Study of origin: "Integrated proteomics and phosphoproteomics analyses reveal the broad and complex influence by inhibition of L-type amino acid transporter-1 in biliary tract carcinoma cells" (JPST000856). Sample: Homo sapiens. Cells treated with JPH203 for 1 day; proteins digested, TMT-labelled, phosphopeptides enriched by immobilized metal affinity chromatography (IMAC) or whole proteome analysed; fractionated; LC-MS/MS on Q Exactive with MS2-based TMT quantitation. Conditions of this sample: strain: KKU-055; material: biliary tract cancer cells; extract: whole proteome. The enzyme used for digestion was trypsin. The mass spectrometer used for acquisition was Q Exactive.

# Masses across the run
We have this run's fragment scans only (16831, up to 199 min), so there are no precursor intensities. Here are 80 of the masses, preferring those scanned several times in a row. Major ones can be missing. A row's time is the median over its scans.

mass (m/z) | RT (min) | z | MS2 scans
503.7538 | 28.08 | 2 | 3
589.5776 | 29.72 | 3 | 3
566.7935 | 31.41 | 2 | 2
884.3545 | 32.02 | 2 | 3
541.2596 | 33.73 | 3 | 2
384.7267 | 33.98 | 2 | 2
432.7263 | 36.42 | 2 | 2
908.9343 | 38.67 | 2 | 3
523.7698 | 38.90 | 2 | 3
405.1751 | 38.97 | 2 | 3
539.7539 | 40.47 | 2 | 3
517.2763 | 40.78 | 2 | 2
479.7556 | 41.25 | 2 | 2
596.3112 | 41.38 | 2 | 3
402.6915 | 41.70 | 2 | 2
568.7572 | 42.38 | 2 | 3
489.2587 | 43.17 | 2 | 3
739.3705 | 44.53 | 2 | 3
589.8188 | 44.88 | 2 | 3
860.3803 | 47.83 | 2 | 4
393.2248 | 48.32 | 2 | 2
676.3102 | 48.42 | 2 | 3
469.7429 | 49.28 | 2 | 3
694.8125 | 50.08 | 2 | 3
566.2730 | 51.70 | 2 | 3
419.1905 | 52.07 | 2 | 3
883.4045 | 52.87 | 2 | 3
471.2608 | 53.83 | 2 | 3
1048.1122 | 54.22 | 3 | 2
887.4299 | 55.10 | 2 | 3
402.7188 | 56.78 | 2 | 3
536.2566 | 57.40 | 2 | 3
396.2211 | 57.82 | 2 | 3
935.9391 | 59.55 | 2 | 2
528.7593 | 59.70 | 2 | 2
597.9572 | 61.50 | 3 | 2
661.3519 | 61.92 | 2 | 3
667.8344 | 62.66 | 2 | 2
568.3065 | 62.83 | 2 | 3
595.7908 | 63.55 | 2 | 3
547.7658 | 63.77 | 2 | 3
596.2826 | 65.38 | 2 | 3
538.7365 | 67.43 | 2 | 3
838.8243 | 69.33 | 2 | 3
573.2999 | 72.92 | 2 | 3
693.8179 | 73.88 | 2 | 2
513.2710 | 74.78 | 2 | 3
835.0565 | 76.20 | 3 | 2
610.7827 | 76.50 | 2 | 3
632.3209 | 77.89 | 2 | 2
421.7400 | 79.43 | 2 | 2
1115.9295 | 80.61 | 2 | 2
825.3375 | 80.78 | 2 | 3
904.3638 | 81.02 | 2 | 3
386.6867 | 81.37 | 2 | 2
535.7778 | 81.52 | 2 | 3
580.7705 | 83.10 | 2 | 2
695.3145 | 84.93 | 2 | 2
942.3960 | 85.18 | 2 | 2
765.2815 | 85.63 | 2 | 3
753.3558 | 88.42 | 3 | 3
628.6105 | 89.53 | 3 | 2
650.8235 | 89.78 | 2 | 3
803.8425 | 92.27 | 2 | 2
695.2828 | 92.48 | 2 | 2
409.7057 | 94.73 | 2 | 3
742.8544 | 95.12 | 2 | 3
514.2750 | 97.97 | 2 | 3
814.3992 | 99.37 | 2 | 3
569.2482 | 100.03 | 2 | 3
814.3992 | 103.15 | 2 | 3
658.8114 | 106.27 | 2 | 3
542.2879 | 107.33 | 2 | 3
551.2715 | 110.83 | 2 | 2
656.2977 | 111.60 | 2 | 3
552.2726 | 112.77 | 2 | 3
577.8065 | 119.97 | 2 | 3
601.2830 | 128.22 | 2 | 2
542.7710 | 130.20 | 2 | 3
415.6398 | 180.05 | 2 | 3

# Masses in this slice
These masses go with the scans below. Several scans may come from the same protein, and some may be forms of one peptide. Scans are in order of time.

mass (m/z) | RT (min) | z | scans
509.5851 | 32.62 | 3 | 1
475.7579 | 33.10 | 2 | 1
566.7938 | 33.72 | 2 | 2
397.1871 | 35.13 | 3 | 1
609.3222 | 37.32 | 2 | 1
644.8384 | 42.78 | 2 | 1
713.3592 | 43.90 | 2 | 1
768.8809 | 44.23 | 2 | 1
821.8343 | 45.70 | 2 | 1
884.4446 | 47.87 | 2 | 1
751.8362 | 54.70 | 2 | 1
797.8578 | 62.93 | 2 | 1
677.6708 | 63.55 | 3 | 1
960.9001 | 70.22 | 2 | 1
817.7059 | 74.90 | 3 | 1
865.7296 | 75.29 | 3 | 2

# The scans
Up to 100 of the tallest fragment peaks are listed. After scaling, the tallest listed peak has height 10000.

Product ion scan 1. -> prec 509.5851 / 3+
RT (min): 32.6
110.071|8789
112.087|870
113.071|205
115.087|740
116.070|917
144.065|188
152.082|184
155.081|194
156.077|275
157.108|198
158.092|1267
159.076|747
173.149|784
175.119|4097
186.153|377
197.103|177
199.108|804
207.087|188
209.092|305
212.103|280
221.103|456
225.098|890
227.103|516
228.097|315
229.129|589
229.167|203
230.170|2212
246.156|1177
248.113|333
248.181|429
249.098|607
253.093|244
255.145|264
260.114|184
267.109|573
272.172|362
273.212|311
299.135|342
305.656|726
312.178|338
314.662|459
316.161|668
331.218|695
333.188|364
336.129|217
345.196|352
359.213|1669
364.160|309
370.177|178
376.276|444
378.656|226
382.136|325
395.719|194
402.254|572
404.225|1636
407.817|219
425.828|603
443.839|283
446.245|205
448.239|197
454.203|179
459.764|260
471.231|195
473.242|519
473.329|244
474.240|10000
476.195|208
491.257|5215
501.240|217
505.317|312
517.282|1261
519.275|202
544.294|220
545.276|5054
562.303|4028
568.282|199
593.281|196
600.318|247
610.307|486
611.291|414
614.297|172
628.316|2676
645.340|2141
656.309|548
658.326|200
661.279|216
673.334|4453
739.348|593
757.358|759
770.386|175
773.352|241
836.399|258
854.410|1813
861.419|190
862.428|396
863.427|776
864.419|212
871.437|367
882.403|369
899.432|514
Leading candidate: (tmt)-EDAQPEHSASAR
P(correct): 99%
Source protein: Isoform 8 of Transcription factor IIIB 90 kDa subunit (BRF1, Q92994-8) (or a close relative)
Peak labels: imm H at 110.071; imm R-NH3 at 112.087; y1-H2O at 157.108; y1-NH3 at 158.092; int(SA) at 159.076; y1 at 175.119; int(HS-CO) at 197.103; int(PE-CO) at 199.108; int(HS-H2O) at 207.087; int(PE-H2O) at 209.092; int(HS) at 225.098; int(PE) at 227.103; y2-NH3 at 229.129; whole tag at 230.170; y2 at 246.156; int(EH-H2O) at 249.098; int(EH) at 267.109; y6-H2O^2+ at 305.656; y6^2+ at 314.662; y3-NH3 at 316.161; a1 at 331.218; y3 at 333.188; b1 at 359.213; int(PEH) at 364.160; y7-H2O^2+ at 370.177; y4 at 404.225; a2 at 446.245; y5-H2O at 473.242; b2 at 474.240; y5 at 491.257; a3 at 517.282; b3 at 545.276; y6-H2O at 610.307; y6-NH3 at 611.291; y6 at 628.316; a4 at 645.340; b4-NH3 at 656.309; b4 at 673.334; y7-H2O at 739.348; y7 at 757.358; b5 at 770.386; y8-H2O at 836.399; y8 at 854.410; a6 at 871.437; b6-NH3 at 882.403; b6 at 899.432

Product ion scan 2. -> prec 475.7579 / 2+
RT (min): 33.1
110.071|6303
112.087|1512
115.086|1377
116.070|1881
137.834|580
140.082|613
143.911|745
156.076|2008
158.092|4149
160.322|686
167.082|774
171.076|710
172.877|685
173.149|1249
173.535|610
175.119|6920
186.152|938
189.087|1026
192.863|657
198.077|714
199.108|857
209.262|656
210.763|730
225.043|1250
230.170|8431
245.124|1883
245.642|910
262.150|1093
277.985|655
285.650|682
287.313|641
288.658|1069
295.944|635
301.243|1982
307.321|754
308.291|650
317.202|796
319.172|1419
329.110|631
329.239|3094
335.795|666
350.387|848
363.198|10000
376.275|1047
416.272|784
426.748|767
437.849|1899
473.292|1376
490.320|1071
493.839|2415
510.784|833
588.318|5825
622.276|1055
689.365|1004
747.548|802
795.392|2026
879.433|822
Leading candidate: (tmt)-VSGN(deam)TSR
P(correct): 99%
Source protein: Heterogeneous nuclear ribonucleoproteins C1/C2 (HNRNPC, P07910)
Peak labels: imm R-NH3 at 112.087; y1-NH3 at 158.092; int(TS-H2O) at 171.076; y1 at 175.119; int(TS) at 189.087; whole tag at 230.170; y2-NH3 at 245.124; y2 at 262.150; a1 at 301.243; b1 at 329.239; y3 at 363.198; b2 at 416.272; b3 at 473.292; b4 at 588.318; y6 at 622.276; b5 at 689.365

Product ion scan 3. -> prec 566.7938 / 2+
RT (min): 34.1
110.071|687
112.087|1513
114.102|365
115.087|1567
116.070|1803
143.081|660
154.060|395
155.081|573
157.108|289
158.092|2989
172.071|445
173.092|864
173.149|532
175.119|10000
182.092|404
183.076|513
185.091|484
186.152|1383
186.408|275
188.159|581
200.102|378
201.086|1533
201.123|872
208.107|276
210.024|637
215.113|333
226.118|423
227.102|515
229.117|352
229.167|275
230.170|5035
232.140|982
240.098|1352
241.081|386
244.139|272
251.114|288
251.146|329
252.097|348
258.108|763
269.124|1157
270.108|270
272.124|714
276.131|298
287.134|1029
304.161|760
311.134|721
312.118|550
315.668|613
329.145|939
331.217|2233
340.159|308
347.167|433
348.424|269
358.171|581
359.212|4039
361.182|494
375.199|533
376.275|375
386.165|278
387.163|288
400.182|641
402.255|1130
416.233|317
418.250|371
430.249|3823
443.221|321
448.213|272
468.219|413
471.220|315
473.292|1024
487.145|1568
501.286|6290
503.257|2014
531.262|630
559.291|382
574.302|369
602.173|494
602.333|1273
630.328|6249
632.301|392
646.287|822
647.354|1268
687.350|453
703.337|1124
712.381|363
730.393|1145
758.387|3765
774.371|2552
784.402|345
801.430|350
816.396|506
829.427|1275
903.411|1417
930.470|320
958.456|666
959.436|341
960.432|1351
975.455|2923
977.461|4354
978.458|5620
Leading candidate: (tmt)-EAAEQAER
P(correct): 99%
Source protein: SWI/SNF-related matrix-associated actin-dependent regulator of chromatin subfamily E member 1 (SMARCE1, Q969G3)
Peak labels: imm R-NH3 at 112.087; int(AA-CO) at 115.087; int(AA) at 143.081; y1-H2O at 157.108; y1-NH3 at 158.092; int(AE-CO) at 173.092; y1 at 175.119; int(AE-H2O) at 183.076; int(QA) at 200.102; int(AE) at 201.086; whole tag at 230.170; int(EQ-H2O) at 240.098; int(EQ) at 258.108; int(AAE) at 272.124; y2-NH3 at 287.134; y2 at 304.161; int(AEQ-H2O) at 311.134; int(AEQ) at 329.145; a1 at 331.217; y3-NH3 at 358.171; b1 at 359.212; y3 at 375.199; int(AAEQ) at 400.182; a2 at 402.255; b2 at 430.249; a3 at 473.292; b3 at 501.286; y4 at 503.257; a4 at 602.333; b4 at 630.328; y5 at 632.301; y6 at 703.337; a5 at 730.393; b5 at 758.387; y7 at 774.371; a6 at 801.430; b6 at 829.427

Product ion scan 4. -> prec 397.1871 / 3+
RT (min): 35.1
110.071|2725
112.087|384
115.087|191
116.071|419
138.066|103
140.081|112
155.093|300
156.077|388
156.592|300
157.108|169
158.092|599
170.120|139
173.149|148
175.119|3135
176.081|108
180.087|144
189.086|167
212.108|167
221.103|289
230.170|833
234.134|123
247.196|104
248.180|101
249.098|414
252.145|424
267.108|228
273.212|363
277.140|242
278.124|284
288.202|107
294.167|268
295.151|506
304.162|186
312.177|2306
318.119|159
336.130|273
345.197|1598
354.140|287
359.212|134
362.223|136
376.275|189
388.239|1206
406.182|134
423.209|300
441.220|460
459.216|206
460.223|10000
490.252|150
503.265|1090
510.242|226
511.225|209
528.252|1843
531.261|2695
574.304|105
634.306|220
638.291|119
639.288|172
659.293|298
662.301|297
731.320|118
Leading candidate: (tmt)-DDAMSEHR
P(correct): 99%
Source protein: Baculoviral IAP repeat-containing protein 2 (BIRC2, Q13490)
Peak labels: imm H at 110.071; imm R-NH3 at 112.087; y2^2+ at 156.592; y1-H2O at 157.108; y1-NH3 at 158.092; y1 at 175.119; y3-H2O^2+ at 212.108; whole tag at 230.170; int(EH-H2O) at 249.098; int(EH) at 267.108; y2-H2O at 294.167; y2-NH3 at 295.151; y2 at 312.177; int(SEH-H2O) at 336.130; b1 at 345.197; int(SEH) at 354.140; y3-H2O at 423.209; y3 at 441.220; b2 at 460.223; a3 at 503.265; y4-H2O at 510.242; y4-NH3 at 511.225; y4 at 528.252; b3 at 531.261; a4 at 634.306; y5 at 659.293; b4 at 662.301; b5-H2O at 731.320

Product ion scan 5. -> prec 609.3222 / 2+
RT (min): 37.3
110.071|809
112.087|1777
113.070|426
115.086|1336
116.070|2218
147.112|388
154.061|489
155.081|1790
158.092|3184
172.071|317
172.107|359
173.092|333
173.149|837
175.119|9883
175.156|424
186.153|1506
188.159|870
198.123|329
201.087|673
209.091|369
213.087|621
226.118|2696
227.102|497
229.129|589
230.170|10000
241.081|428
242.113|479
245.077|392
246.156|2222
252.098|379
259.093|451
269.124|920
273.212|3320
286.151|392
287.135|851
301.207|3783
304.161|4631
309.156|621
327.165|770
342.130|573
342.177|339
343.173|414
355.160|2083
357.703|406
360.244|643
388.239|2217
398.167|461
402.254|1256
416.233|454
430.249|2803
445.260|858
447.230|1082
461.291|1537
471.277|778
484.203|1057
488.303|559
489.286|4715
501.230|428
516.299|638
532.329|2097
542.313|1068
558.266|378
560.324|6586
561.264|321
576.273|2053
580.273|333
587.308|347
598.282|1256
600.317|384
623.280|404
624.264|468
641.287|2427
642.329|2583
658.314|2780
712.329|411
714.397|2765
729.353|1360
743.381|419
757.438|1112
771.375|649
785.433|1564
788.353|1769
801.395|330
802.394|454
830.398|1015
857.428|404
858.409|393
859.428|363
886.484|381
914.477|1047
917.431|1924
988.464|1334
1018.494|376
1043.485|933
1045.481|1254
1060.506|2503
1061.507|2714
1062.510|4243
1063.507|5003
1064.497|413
Leading candidate: (tmt)-ASTAPGAEER
P(correct): 99%
Source protein: a variant or close relative of ADP-ribosylation factor-like protein 6-interacting protein 4 (ARL6IP4, Q66PJ3)
Peak labels: imm R-NH3 at 112.087; int(PG) at 155.081; y1-NH3 at 158.092; int(TA) at 173.092; y1 at 175.119; int(AE) at 201.087; int(APG) at 226.118; whole tag at 230.170; int(EE-H2O) at 241.081; int(EE) at 259.093; a1 at 273.212; y2-H2O at 286.151; y2-NH3 at 287.135; b1 at 301.207; y2 at 304.161; int(TAPG) at 327.165; int(PGAE) at 355.160; a2 at 360.244; b2 at 388.239; a3 at 461.291; b3-H2O at 471.277; int(PGAEE) at 484.203; b3 at 489.286; a4 at 532.329; b4-H2O at 542.313; b4 at 560.324; y5 at 561.264; prec-H2O^2+ at 600.317; y6-NH3 at 641.287; y6 at 658.314; y7-NH3 at 712.329; b6 at 714.397; y7 at 729.353; a7 at 757.438; b7 at 785.433; y8 at 830.398; a8 at 886.484; b8 at 914.477; y9 at 917.431

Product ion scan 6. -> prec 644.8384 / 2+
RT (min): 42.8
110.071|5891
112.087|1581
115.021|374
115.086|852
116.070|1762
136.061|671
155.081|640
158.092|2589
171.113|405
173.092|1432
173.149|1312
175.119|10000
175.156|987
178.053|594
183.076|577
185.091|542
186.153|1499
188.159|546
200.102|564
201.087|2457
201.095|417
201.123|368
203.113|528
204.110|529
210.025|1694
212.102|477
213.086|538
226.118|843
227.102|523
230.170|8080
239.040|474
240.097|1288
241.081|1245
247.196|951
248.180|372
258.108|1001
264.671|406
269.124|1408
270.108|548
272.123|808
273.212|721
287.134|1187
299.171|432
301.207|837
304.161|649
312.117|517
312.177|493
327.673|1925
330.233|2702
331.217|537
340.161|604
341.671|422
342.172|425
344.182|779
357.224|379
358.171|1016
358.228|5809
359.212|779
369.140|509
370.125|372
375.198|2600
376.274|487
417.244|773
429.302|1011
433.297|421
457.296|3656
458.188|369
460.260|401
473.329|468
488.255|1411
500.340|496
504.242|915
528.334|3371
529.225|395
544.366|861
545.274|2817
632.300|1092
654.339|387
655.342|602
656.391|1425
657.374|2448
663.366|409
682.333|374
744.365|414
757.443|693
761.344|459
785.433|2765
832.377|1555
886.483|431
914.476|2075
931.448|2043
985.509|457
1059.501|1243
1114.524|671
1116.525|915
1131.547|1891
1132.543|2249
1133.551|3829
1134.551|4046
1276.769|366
Leading candidate: (tmt)-QVAQ(deam)QEAQ(deam)R
P(correct): 90%
Lower-ranked matches: (tmt)-QVAQQ(deam)EAQ(deam)R, 5%
Source protein: Prohibitin-2 (PHB2, Q99623)
Peak labels (best match): imm R-NH3 at 112.087; y1-NH3 at 158.092; y1 at 175.119; whole tag at 230.170; y2-NH3 at 287.134; y2 at 304.161; a1 at 330.233; y3-NH3 at 358.171; b1 at 358.228; y3 at 375.198; a2 at 429.302; b2 at 457.296; int(AQ(deam)QE) at 458.188; a3 at 500.340; y4 at 504.242; b3 at 528.334; y5 at 632.300; b4 at 657.374; a5 at 757.443; y6 at 761.344; b5 at 785.433; y7 at 832.377; a6 at 886.483; b6 at 914.476; y8 at 931.448; b7 at 985.509

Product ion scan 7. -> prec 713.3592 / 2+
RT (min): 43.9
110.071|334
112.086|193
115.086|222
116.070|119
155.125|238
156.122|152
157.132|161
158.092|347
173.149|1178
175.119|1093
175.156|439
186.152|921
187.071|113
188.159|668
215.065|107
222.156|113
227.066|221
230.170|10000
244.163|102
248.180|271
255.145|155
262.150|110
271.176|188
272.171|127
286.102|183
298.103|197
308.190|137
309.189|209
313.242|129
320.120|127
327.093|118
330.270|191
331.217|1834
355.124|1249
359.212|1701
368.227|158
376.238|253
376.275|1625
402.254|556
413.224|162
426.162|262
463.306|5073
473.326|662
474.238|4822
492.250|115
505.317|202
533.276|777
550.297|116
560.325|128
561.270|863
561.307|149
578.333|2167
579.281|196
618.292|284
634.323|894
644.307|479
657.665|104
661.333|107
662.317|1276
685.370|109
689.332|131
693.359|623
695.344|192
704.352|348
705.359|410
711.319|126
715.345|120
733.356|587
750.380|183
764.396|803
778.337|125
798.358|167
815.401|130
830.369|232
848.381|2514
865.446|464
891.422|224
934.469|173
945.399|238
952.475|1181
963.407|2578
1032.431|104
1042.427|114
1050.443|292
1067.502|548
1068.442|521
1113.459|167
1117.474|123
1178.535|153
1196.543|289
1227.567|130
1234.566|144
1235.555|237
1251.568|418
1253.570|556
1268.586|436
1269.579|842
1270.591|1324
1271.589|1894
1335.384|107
Leading candidate: (tmt)-EDSTADDSK(tmt)
P(correct): 99%
Source protein: Proliferation marker protein Ki-67 (MKI67, P46013)
Peak labels: int(AD) at 187.071; whole tag at 230.170; a1 at 331.217; b1 at 359.212; y1 at 376.275; y2 at 463.306; b2 at 474.238; a3 at 533.276; y3-H2O at 560.325; b3 at 561.270; y3-NH3 at 561.307; y3 at 578.333; a4 at 634.323; b4-H2O at 644.307; b4 at 662.317; y4 at 693.359; prec-H2O^2+ at 704.352; a5 at 705.359; b5-H2O at 715.345; b5 at 733.356; y5 at 764.396; b6-H2O at 830.369; b6 at 848.381; y6 at 865.446; y7-H2O at 934.469; b7-H2O at 945.399; y7 at 952.475; b7 at 963.407; b8-H2O at 1032.431; b8 at 1050.443; y8 at 1067.502

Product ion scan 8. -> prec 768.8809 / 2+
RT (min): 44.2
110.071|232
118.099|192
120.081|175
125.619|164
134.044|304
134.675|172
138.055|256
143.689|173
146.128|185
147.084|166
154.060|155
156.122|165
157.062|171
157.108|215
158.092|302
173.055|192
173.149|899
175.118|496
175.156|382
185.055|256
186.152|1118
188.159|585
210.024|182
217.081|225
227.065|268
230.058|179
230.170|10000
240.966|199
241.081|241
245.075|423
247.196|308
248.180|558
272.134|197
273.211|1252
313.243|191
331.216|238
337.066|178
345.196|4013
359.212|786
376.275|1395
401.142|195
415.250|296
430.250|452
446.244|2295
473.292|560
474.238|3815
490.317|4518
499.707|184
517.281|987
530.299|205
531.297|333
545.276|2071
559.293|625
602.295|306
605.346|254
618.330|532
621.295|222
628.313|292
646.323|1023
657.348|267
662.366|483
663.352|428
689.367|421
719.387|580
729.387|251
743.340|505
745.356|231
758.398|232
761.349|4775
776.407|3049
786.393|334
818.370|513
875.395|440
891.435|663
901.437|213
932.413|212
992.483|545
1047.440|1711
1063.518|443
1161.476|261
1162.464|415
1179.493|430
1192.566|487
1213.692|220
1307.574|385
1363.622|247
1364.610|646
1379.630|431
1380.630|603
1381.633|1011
Leading candidate: (tmt)-DEATDGGGDNK(tmt)
P(correct): 99%
Source protein: Chromodomain-helicase-DNA-binding protein 4 (CHD4, Q14839)
Peak labels: int(DG) at 173.055; int(TD) at 217.081; whole tag at 230.170; b1 at 345.196; y1 at 376.275; a2 at 446.244; y2-NH3 at 473.292; b2 at 474.238; y2 at 490.317; a3 at 517.281; b3 at 545.276; y3 at 605.346; a4 at 618.330; b4-H2O at 628.313; b4 at 646.323; y4 at 662.366; y5 at 719.387; b5-H2O at 743.340; y6-H2O at 758.398; b5 at 761.349; y6 at 776.407; b6 at 818.370; b7 at 875.395; y7 at 891.435; b8 at 932.413; y8 at 992.483; b9 at 1047.440; y9 at 1063.518; b10 at 1161.476; y10 at 1192.566

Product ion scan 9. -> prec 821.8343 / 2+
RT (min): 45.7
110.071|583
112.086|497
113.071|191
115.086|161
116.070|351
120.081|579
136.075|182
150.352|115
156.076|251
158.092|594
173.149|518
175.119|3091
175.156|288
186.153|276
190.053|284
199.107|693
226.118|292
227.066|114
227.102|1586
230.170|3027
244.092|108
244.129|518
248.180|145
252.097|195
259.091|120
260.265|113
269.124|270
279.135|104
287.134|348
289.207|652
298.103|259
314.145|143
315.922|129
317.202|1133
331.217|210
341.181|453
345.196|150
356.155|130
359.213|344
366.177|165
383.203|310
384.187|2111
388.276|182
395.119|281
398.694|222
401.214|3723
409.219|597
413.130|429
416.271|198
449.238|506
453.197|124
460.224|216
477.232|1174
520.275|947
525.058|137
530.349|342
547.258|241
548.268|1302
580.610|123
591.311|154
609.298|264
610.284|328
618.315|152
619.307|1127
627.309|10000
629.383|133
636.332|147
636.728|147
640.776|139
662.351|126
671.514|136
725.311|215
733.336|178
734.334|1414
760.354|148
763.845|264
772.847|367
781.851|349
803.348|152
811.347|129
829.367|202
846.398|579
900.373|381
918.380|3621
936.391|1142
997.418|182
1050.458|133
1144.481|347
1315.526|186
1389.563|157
Leading candidate: (tmt)-SC(cam)AADS(ph)DPEPER
P(correct): 99%
Source protein: T-box transcription factor TBX2 (TBX2, Q13207)
Peak labels: imm R-NH3 at 112.086; y1-NH3 at 158.092; y1 at 175.119; int(PE-CO) at 199.107; int(PE) at 227.102; whole tag at 230.170; y2-NH3 at 287.134; a1 at 289.207; b1 at 317.202; y3-H2O at 383.203; y3-NH3 at 384.187; y3 at 401.214; a2 at 449.238; int(PEPE) at 453.197; b2 at 477.232; a3 at 520.275; b3 at 548.268; a4 at 591.311; y5-H2O at 609.298; y5-NH3 at 610.284; b4 at 619.307; y5 at 627.309; y6-NH3 at 725.311; b5 at 734.334; prec-H3PO4^2+ at 772.847; b6-H3PO4 at 803.348; b7-H3PO4 at 918.380; y9-H3PO4 at 997.418; b9-H3PO4 at 1144.481

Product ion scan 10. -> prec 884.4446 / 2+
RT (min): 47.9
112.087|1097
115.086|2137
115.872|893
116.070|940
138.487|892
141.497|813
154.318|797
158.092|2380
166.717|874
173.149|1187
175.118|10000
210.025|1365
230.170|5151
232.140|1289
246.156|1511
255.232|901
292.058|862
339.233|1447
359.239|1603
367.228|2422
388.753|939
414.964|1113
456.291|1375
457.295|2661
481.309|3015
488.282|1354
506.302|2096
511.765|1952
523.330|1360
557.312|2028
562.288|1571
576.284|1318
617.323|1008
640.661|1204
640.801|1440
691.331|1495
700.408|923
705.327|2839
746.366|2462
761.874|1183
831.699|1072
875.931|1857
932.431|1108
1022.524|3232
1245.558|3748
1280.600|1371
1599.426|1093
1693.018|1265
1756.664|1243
Leading candidate: (tmt)-HRPSEADEEELAR
P(correct): 99%
Source protein: AP-3 complex subunit delta-1 (AP3D1, O14617)
Peak labels: imm R-NH3 at 112.087; y1-NH3 at 158.092; y1 at 175.118; whole tag at 230.170; y2 at 246.156; a1 at 339.233; y3 at 359.239; b1 at 367.228; y4 at 488.282; b2-NH3 at 506.302; b7^2+ at 511.765; b2 at 523.330; b8^2+ at 576.284; y5 at 617.323; b9^2+ at 640.801; b10^2+ at 705.327; y6 at 746.366; b11^2+ at 761.874; prec-NH3^2+ at 875.931; y8 at 932.431; b7 at 1022.524; y11 at 1245.558; b9 at 1280.600

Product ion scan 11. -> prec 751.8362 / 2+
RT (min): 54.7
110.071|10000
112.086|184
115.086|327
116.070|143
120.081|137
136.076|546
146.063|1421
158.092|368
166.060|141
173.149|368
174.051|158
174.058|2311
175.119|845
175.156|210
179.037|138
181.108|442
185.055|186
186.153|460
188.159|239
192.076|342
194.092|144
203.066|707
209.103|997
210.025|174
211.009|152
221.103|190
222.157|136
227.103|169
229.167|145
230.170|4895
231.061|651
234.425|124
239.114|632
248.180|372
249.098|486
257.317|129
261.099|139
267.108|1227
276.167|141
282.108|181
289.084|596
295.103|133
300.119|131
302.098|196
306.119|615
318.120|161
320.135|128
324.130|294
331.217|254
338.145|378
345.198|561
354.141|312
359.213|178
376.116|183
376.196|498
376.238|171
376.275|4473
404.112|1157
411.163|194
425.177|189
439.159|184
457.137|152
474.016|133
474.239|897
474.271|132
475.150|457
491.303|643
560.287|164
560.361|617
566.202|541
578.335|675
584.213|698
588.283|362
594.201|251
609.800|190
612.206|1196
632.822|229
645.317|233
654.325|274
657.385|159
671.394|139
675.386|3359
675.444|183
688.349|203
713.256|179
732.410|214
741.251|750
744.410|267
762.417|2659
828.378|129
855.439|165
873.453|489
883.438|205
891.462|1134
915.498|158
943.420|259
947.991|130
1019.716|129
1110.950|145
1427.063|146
Leading candidate: (ac)-MDDAHESPSDK(tmt)
P(correct): 99%
Source protein: Transcription initiation factor TFIID subunit 11 (TAF11, Q15544)
Peak labels: imm H at 110.071; a1 at 146.063; b1 at 174.058; int(AH-CO) at 181.108; int(SD-H2O) at 185.055; int(SD) at 203.066; int(AH) at 209.103; whole tag at 230.170; int(DD) at 231.061; int(HE-CO) at 239.114; int(HE-H2O) at 249.098; int(HE) at 267.108; int(PSD-H2O) at 282.108; b2 at 289.084; int(PSD) at 300.119; int(DDA) at 302.098; int(AHE-H2O) at 320.135; int(DAH) at 324.130; int(AHE) at 338.145; int(HES) at 354.141; a3 at 376.116; y1 at 376.275; b3 at 404.112; int(AHES) at 425.177; int(DDAH) at 439.159; b4-H2O at 457.137; y2-NH3 at 474.271; b4 at 475.150; y2 at 491.303; y3 at 578.335; a5 at 584.213; b5-H2O at 594.201; b5 at 612.206; y4 at 675.386; a6 at 713.256; b6 at 741.251; y5-H2O at 744.410; y5 at 762.417; y6-H2O at 873.453; y6 at 891.462

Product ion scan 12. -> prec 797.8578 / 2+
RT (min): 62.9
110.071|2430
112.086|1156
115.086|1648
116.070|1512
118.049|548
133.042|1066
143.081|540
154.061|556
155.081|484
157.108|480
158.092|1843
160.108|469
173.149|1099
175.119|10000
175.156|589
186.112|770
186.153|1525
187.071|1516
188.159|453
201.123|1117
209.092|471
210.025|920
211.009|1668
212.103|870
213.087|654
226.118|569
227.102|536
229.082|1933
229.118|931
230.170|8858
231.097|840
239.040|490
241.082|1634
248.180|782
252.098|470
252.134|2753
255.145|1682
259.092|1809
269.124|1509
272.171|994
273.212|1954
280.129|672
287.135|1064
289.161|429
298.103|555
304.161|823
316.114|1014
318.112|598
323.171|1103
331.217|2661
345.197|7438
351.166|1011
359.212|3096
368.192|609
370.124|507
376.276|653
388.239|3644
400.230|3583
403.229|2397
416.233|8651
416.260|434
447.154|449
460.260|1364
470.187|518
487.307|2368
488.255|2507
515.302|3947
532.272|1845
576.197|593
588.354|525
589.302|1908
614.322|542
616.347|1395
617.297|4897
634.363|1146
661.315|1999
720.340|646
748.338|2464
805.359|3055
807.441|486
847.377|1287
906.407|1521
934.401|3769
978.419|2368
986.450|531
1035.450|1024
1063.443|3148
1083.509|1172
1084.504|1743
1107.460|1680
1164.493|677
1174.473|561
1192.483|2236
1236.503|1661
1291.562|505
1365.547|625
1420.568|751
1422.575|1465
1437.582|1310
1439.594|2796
Leading candidate: (tmt)-EEMGEEEEVER
P(correct): 90%
Lower-ranked matches: (tmt)-EEMEGEEEVER, 10%
Source protein: Chromodomain-helicase-DNA-binding protein 4 (CHD4, Q14839)
Peak labels (best match): imm R-NH3 at 112.086; y1-H2O at 157.108; y1-NH3 at 158.092; y1 at 175.119; whole tag at 230.170; y2-NH3 at 287.135; int(GEE-H2O) at 298.103; y2 at 304.161; int(GEE) at 316.114; int(EMG) at 318.112; a1 at 331.217; b1 at 359.212; y3 at 403.229; int(EMGE) at 447.154; a2 at 460.260; b2 at 488.255; y4 at 532.272; y5 at 661.315; b5 at 805.359; a6 at 906.407; b6 at 934.401; a7 at 1035.450; b7 at 1063.443; y9 at 1107.460; a8 at 1164.493; b8-H2O at 1174.473; b8 at 1192.483; y10 at 1236.503; b9 at 1291.562

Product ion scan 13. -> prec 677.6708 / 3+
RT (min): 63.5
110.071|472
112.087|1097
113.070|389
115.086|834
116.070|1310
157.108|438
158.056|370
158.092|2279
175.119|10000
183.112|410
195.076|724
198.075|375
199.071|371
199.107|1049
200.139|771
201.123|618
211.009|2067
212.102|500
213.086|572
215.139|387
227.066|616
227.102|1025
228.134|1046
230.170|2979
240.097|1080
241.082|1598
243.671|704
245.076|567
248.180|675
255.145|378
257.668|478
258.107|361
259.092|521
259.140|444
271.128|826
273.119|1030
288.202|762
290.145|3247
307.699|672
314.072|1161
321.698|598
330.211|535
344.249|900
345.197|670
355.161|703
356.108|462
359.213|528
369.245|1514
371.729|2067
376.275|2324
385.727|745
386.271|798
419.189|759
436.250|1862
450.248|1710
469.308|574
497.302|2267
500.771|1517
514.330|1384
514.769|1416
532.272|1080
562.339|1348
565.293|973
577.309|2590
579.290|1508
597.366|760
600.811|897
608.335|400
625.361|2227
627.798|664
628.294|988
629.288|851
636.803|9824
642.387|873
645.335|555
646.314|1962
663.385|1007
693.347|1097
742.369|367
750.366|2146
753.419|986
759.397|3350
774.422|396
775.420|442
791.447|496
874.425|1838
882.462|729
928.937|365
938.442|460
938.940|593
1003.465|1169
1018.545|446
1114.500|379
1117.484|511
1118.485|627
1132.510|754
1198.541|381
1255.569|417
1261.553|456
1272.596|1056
Leading candidate: (tmt)-RQQQEEEDLNLEDR
P(correct): 99%
Source protein: G patch domain-containing protein 4 (GPATCH4, Q5T3I0)
Peak labels: imm R-NH3 at 112.087; y1-H2O at 157.108; y1-NH3 at 158.092; y1 at 175.119; int(LN-CO) at 200.139; int(ED-H2O) at 227.066; int(LN) at 228.134; whole tag at 230.170; int(QE-H2O) at 240.097; int(EE-H2O) at 241.082; int(ED) at 245.076; b2^2+ at 257.668; int(QE) at 258.107; int(EE) at 259.092; y2-NH3 at 273.119; y2 at 290.145; b3^2+ at 321.698; b4^2+ at 385.727; b1 at 386.271; y3 at 419.189; b5^2+ at 450.248; b2-NH3 at 497.302; b2 at 514.330; b6^2+ at 514.769; y4 at 532.272; b7^2+ at 579.290; b3-NH3 at 625.361; b8-H2O^2+ at 627.798; b8-H2O^2+ iso1 at 628.294; y5-NH3 at 629.288; b8^2+ at 636.803; b3 at 642.387; y5 at 646.314; b9^2+ at 693.347; y6-NH3 at 742.369; b10^2+ at 750.366; b4-NH3 at 753.419; y6 at 759.397; y7 at 874.425; b5-NH3 at 882.462; b13^2+ at 928.937; y8 at 1003.465; y9-H2O at 1114.500; y9 at 1132.510; b8-NH3 at 1255.569; y10 at 1261.553; b8 at 1272.596

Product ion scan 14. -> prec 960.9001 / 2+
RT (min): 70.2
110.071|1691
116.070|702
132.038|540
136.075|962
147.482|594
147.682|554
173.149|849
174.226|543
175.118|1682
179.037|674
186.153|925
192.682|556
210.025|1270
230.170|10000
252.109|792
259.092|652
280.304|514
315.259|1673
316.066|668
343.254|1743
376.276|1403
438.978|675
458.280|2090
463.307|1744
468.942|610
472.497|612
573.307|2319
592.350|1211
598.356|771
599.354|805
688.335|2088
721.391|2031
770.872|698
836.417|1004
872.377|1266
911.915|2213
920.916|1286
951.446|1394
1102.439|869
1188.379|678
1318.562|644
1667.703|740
Leading candidate: (tmt)-LDDDS(ph)DDDEESK(tmt)
P(correct): 99%
Source protein: Splicing factor, suppressor of white-apricot homolog (SFSWAP, Q12872)
Peak labels: whole tag at 230.170; int(EE) at 259.092; a1 at 315.259; b1 at 343.254; y1 at 376.276; b2 at 458.280; y2 at 463.307; b3 at 573.307; y3 at 592.350; b4 at 688.335; y4 at 721.391; y5 at 836.417; b6-H3PO4 at 872.377; prec-H3PO4^2+ at 911.915; y6 at 951.446; b8-H3PO4 at 1102.439

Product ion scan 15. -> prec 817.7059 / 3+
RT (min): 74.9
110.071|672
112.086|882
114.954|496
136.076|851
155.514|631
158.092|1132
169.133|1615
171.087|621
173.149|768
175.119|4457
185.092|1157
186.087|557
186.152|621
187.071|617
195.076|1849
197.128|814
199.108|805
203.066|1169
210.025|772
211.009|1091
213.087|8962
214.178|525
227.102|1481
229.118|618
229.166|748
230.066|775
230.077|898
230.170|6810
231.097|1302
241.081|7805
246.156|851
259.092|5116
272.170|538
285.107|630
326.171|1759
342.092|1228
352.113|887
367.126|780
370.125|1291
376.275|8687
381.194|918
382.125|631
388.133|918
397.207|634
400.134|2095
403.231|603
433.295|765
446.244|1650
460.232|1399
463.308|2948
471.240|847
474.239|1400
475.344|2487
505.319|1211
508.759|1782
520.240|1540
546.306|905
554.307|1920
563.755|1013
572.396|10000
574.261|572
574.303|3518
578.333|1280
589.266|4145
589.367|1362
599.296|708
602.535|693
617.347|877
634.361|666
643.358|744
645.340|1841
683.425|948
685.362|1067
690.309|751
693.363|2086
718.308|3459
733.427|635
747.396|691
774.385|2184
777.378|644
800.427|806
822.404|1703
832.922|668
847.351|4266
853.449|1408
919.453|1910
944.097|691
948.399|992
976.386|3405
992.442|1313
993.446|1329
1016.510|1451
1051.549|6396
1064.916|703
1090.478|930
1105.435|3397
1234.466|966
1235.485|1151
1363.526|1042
Leading candidate: (tmt)-SEQAESDNMDVPPEDDSK(tmt)
P(correct): 90%
Source protein: Interleukin enhancer-binding factor 3 (ILF3, Q12906)
Peak labels: whole tag at 230.170; y1 at 376.275; b2 at 446.244; y6^2+ at 460.232; y2 at 463.308; y7^2+ at 508.759; a3 at 546.306; b3 at 574.303; y3 at 578.333; a4 at 617.347; b4 at 645.340; y4 at 693.363; b5 at 774.385; y5 at 822.404; y6 at 919.453; y7 at 1016.510; b8 at 1090.478

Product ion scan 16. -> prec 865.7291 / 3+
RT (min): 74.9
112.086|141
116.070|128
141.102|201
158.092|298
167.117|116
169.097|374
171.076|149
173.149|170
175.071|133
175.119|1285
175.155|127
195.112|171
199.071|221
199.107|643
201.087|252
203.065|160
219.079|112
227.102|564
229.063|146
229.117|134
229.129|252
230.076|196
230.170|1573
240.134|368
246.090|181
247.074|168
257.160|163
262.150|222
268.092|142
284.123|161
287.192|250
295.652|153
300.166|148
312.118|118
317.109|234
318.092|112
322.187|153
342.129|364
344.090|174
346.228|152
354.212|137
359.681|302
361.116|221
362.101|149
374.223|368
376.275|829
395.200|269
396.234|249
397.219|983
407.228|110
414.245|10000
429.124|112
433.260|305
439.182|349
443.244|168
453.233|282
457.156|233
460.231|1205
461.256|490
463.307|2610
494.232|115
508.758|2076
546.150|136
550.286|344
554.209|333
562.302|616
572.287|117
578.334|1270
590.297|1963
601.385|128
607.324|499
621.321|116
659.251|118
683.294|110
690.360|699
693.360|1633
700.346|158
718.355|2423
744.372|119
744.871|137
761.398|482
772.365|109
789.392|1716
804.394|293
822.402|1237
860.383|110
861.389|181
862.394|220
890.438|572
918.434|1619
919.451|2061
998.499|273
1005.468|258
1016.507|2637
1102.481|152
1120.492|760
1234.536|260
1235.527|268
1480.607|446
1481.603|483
Against scan 15, this peptide measures about 144.07 Da heavier. Recurring here: that scan's y2, y3, y4, y5, y6, y6^2+, y7 and y7^2+. Moved by the same mass: scan 15's b4 to 789.392 (b6 here), b5 to 918.434 (b7 here), b8 to 1234.536 (b10 here).
Leading candidate: (tmt)-GSSEQAESDNMDVPPEDDSK(tmt)
P(correct): 99%
Source protein: Interleukin enhancer-binding factor 3 (ILF3, Q12906)
Peak labels: int(PP-CO) at 167.117; int(SS) at 175.071; int(PP) at 195.112; int(PE-CO) at 199.107; int(AE) at 201.087; int(SD) at 203.065; int(MD-CO) at 219.079; int(PE) at 227.102; int(DN) at 230.076; whole tag at 230.170; int(NM) at 246.090; int(MD) at 247.074; b1 at 287.192; int(SDN) at 317.109; int(DDS) at 318.092; int(PED) at 342.129; a2 at 346.228; int(DNM) at 361.116; b2 at 374.223; y1 at 376.275; a3 at 433.260; int(PPED) at 439.182; b3-H2O at 443.244; int(PEDD) at 457.156; y6^2+ at 460.231; b3 at 461.256; y2 at 463.307; y7^2+ at 508.758; int(PPEDD) at 554.209; a4 at 562.302; b4-H2O at 572.287; y3 at 578.334; b4 at 590.297; a5 at 690.360; y4 at 693.360; b5-H2O at 700.346; b5 at 718.355; a6 at 761.398; b6-NH3 at 772.365; b6 at 789.392; y5-H2O at 804.394; y5 at 822.402; a7 at 890.438; b7 at 918.434; y6 at 919.451; y7-H2O at 998.499; b8 at 1005.468; y7 at 1016.507; b9-H2O at 1102.481; b9 at 1120.492; b10 at 1234.536; b12 at 1480.607; b12 iso1 at 1481.603

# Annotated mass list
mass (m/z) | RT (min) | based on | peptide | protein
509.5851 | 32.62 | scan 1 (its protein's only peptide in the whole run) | (tmt)-EDAQPEHSASAR | BRF1 (or a close relative) (rests on one peptide)
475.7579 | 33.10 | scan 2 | (tmt)-VSGN(deam)TSR | HNRNPC
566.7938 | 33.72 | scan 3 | (tmt)-EAAEQAER | SMARCE1
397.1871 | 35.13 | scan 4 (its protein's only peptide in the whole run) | (tmt)-DDAMSEHR | BIRC2 (rests on one peptide)
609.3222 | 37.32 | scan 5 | (tmt)-ASTAPGAEER | a variant or close relative of ARL6IP4
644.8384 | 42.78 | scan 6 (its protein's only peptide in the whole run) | (tmt)-QVAQ(deam)QEAQ(deam)R (site uncertain) | PHB2 (rests on one peptide)
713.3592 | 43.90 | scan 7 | (tmt)-EDSTADDSK(tmt) | MKI67
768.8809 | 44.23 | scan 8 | (tmt)-DEATDGGGDNK(tmt) | CHD4
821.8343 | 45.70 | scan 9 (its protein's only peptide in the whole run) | (tmt)-SC(cam)AADS(ph)DPEPER | TBX2 (rests on one peptide)
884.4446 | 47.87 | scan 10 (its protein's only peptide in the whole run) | (tmt)-HRPSEADEEELAR | AP3D1 (rests on one peptide)
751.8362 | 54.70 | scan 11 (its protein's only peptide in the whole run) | (ac)-MDDAHESPSDK(tmt) | TAF11 (rests on one peptide)
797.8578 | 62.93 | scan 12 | (tmt)-EEMGEEEEVER | CHD4
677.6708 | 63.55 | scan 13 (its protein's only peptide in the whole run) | (tmt)-RQQQEEEDLNLEDR | GPATCH4 (rests on one peptide)
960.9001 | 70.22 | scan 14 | (tmt)-LDDDS(ph)DDDEESK(tmt) | SFSWAP
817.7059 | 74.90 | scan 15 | (tmt)-SEQAESDNMDVPPEDDSK(tmt) | ILF3
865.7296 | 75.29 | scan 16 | (tmt)-GSSEQAESDNMDVPPEDDSK(tmt) | ILF3

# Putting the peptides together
- Scans 8 and 12: 2 peptides of Chromodomain-helicase-DNA-binding protein 4 (CHD4, Q14839). These scans cover residues 1229-1239 and 1290-1300 of its 1912 residues.
- Scans 15 and 16: 2 peptides of Interleukin enhancer-binding factor 3 (ILF3, Q12906). These scans cover residues 55-74 of its 894 residues.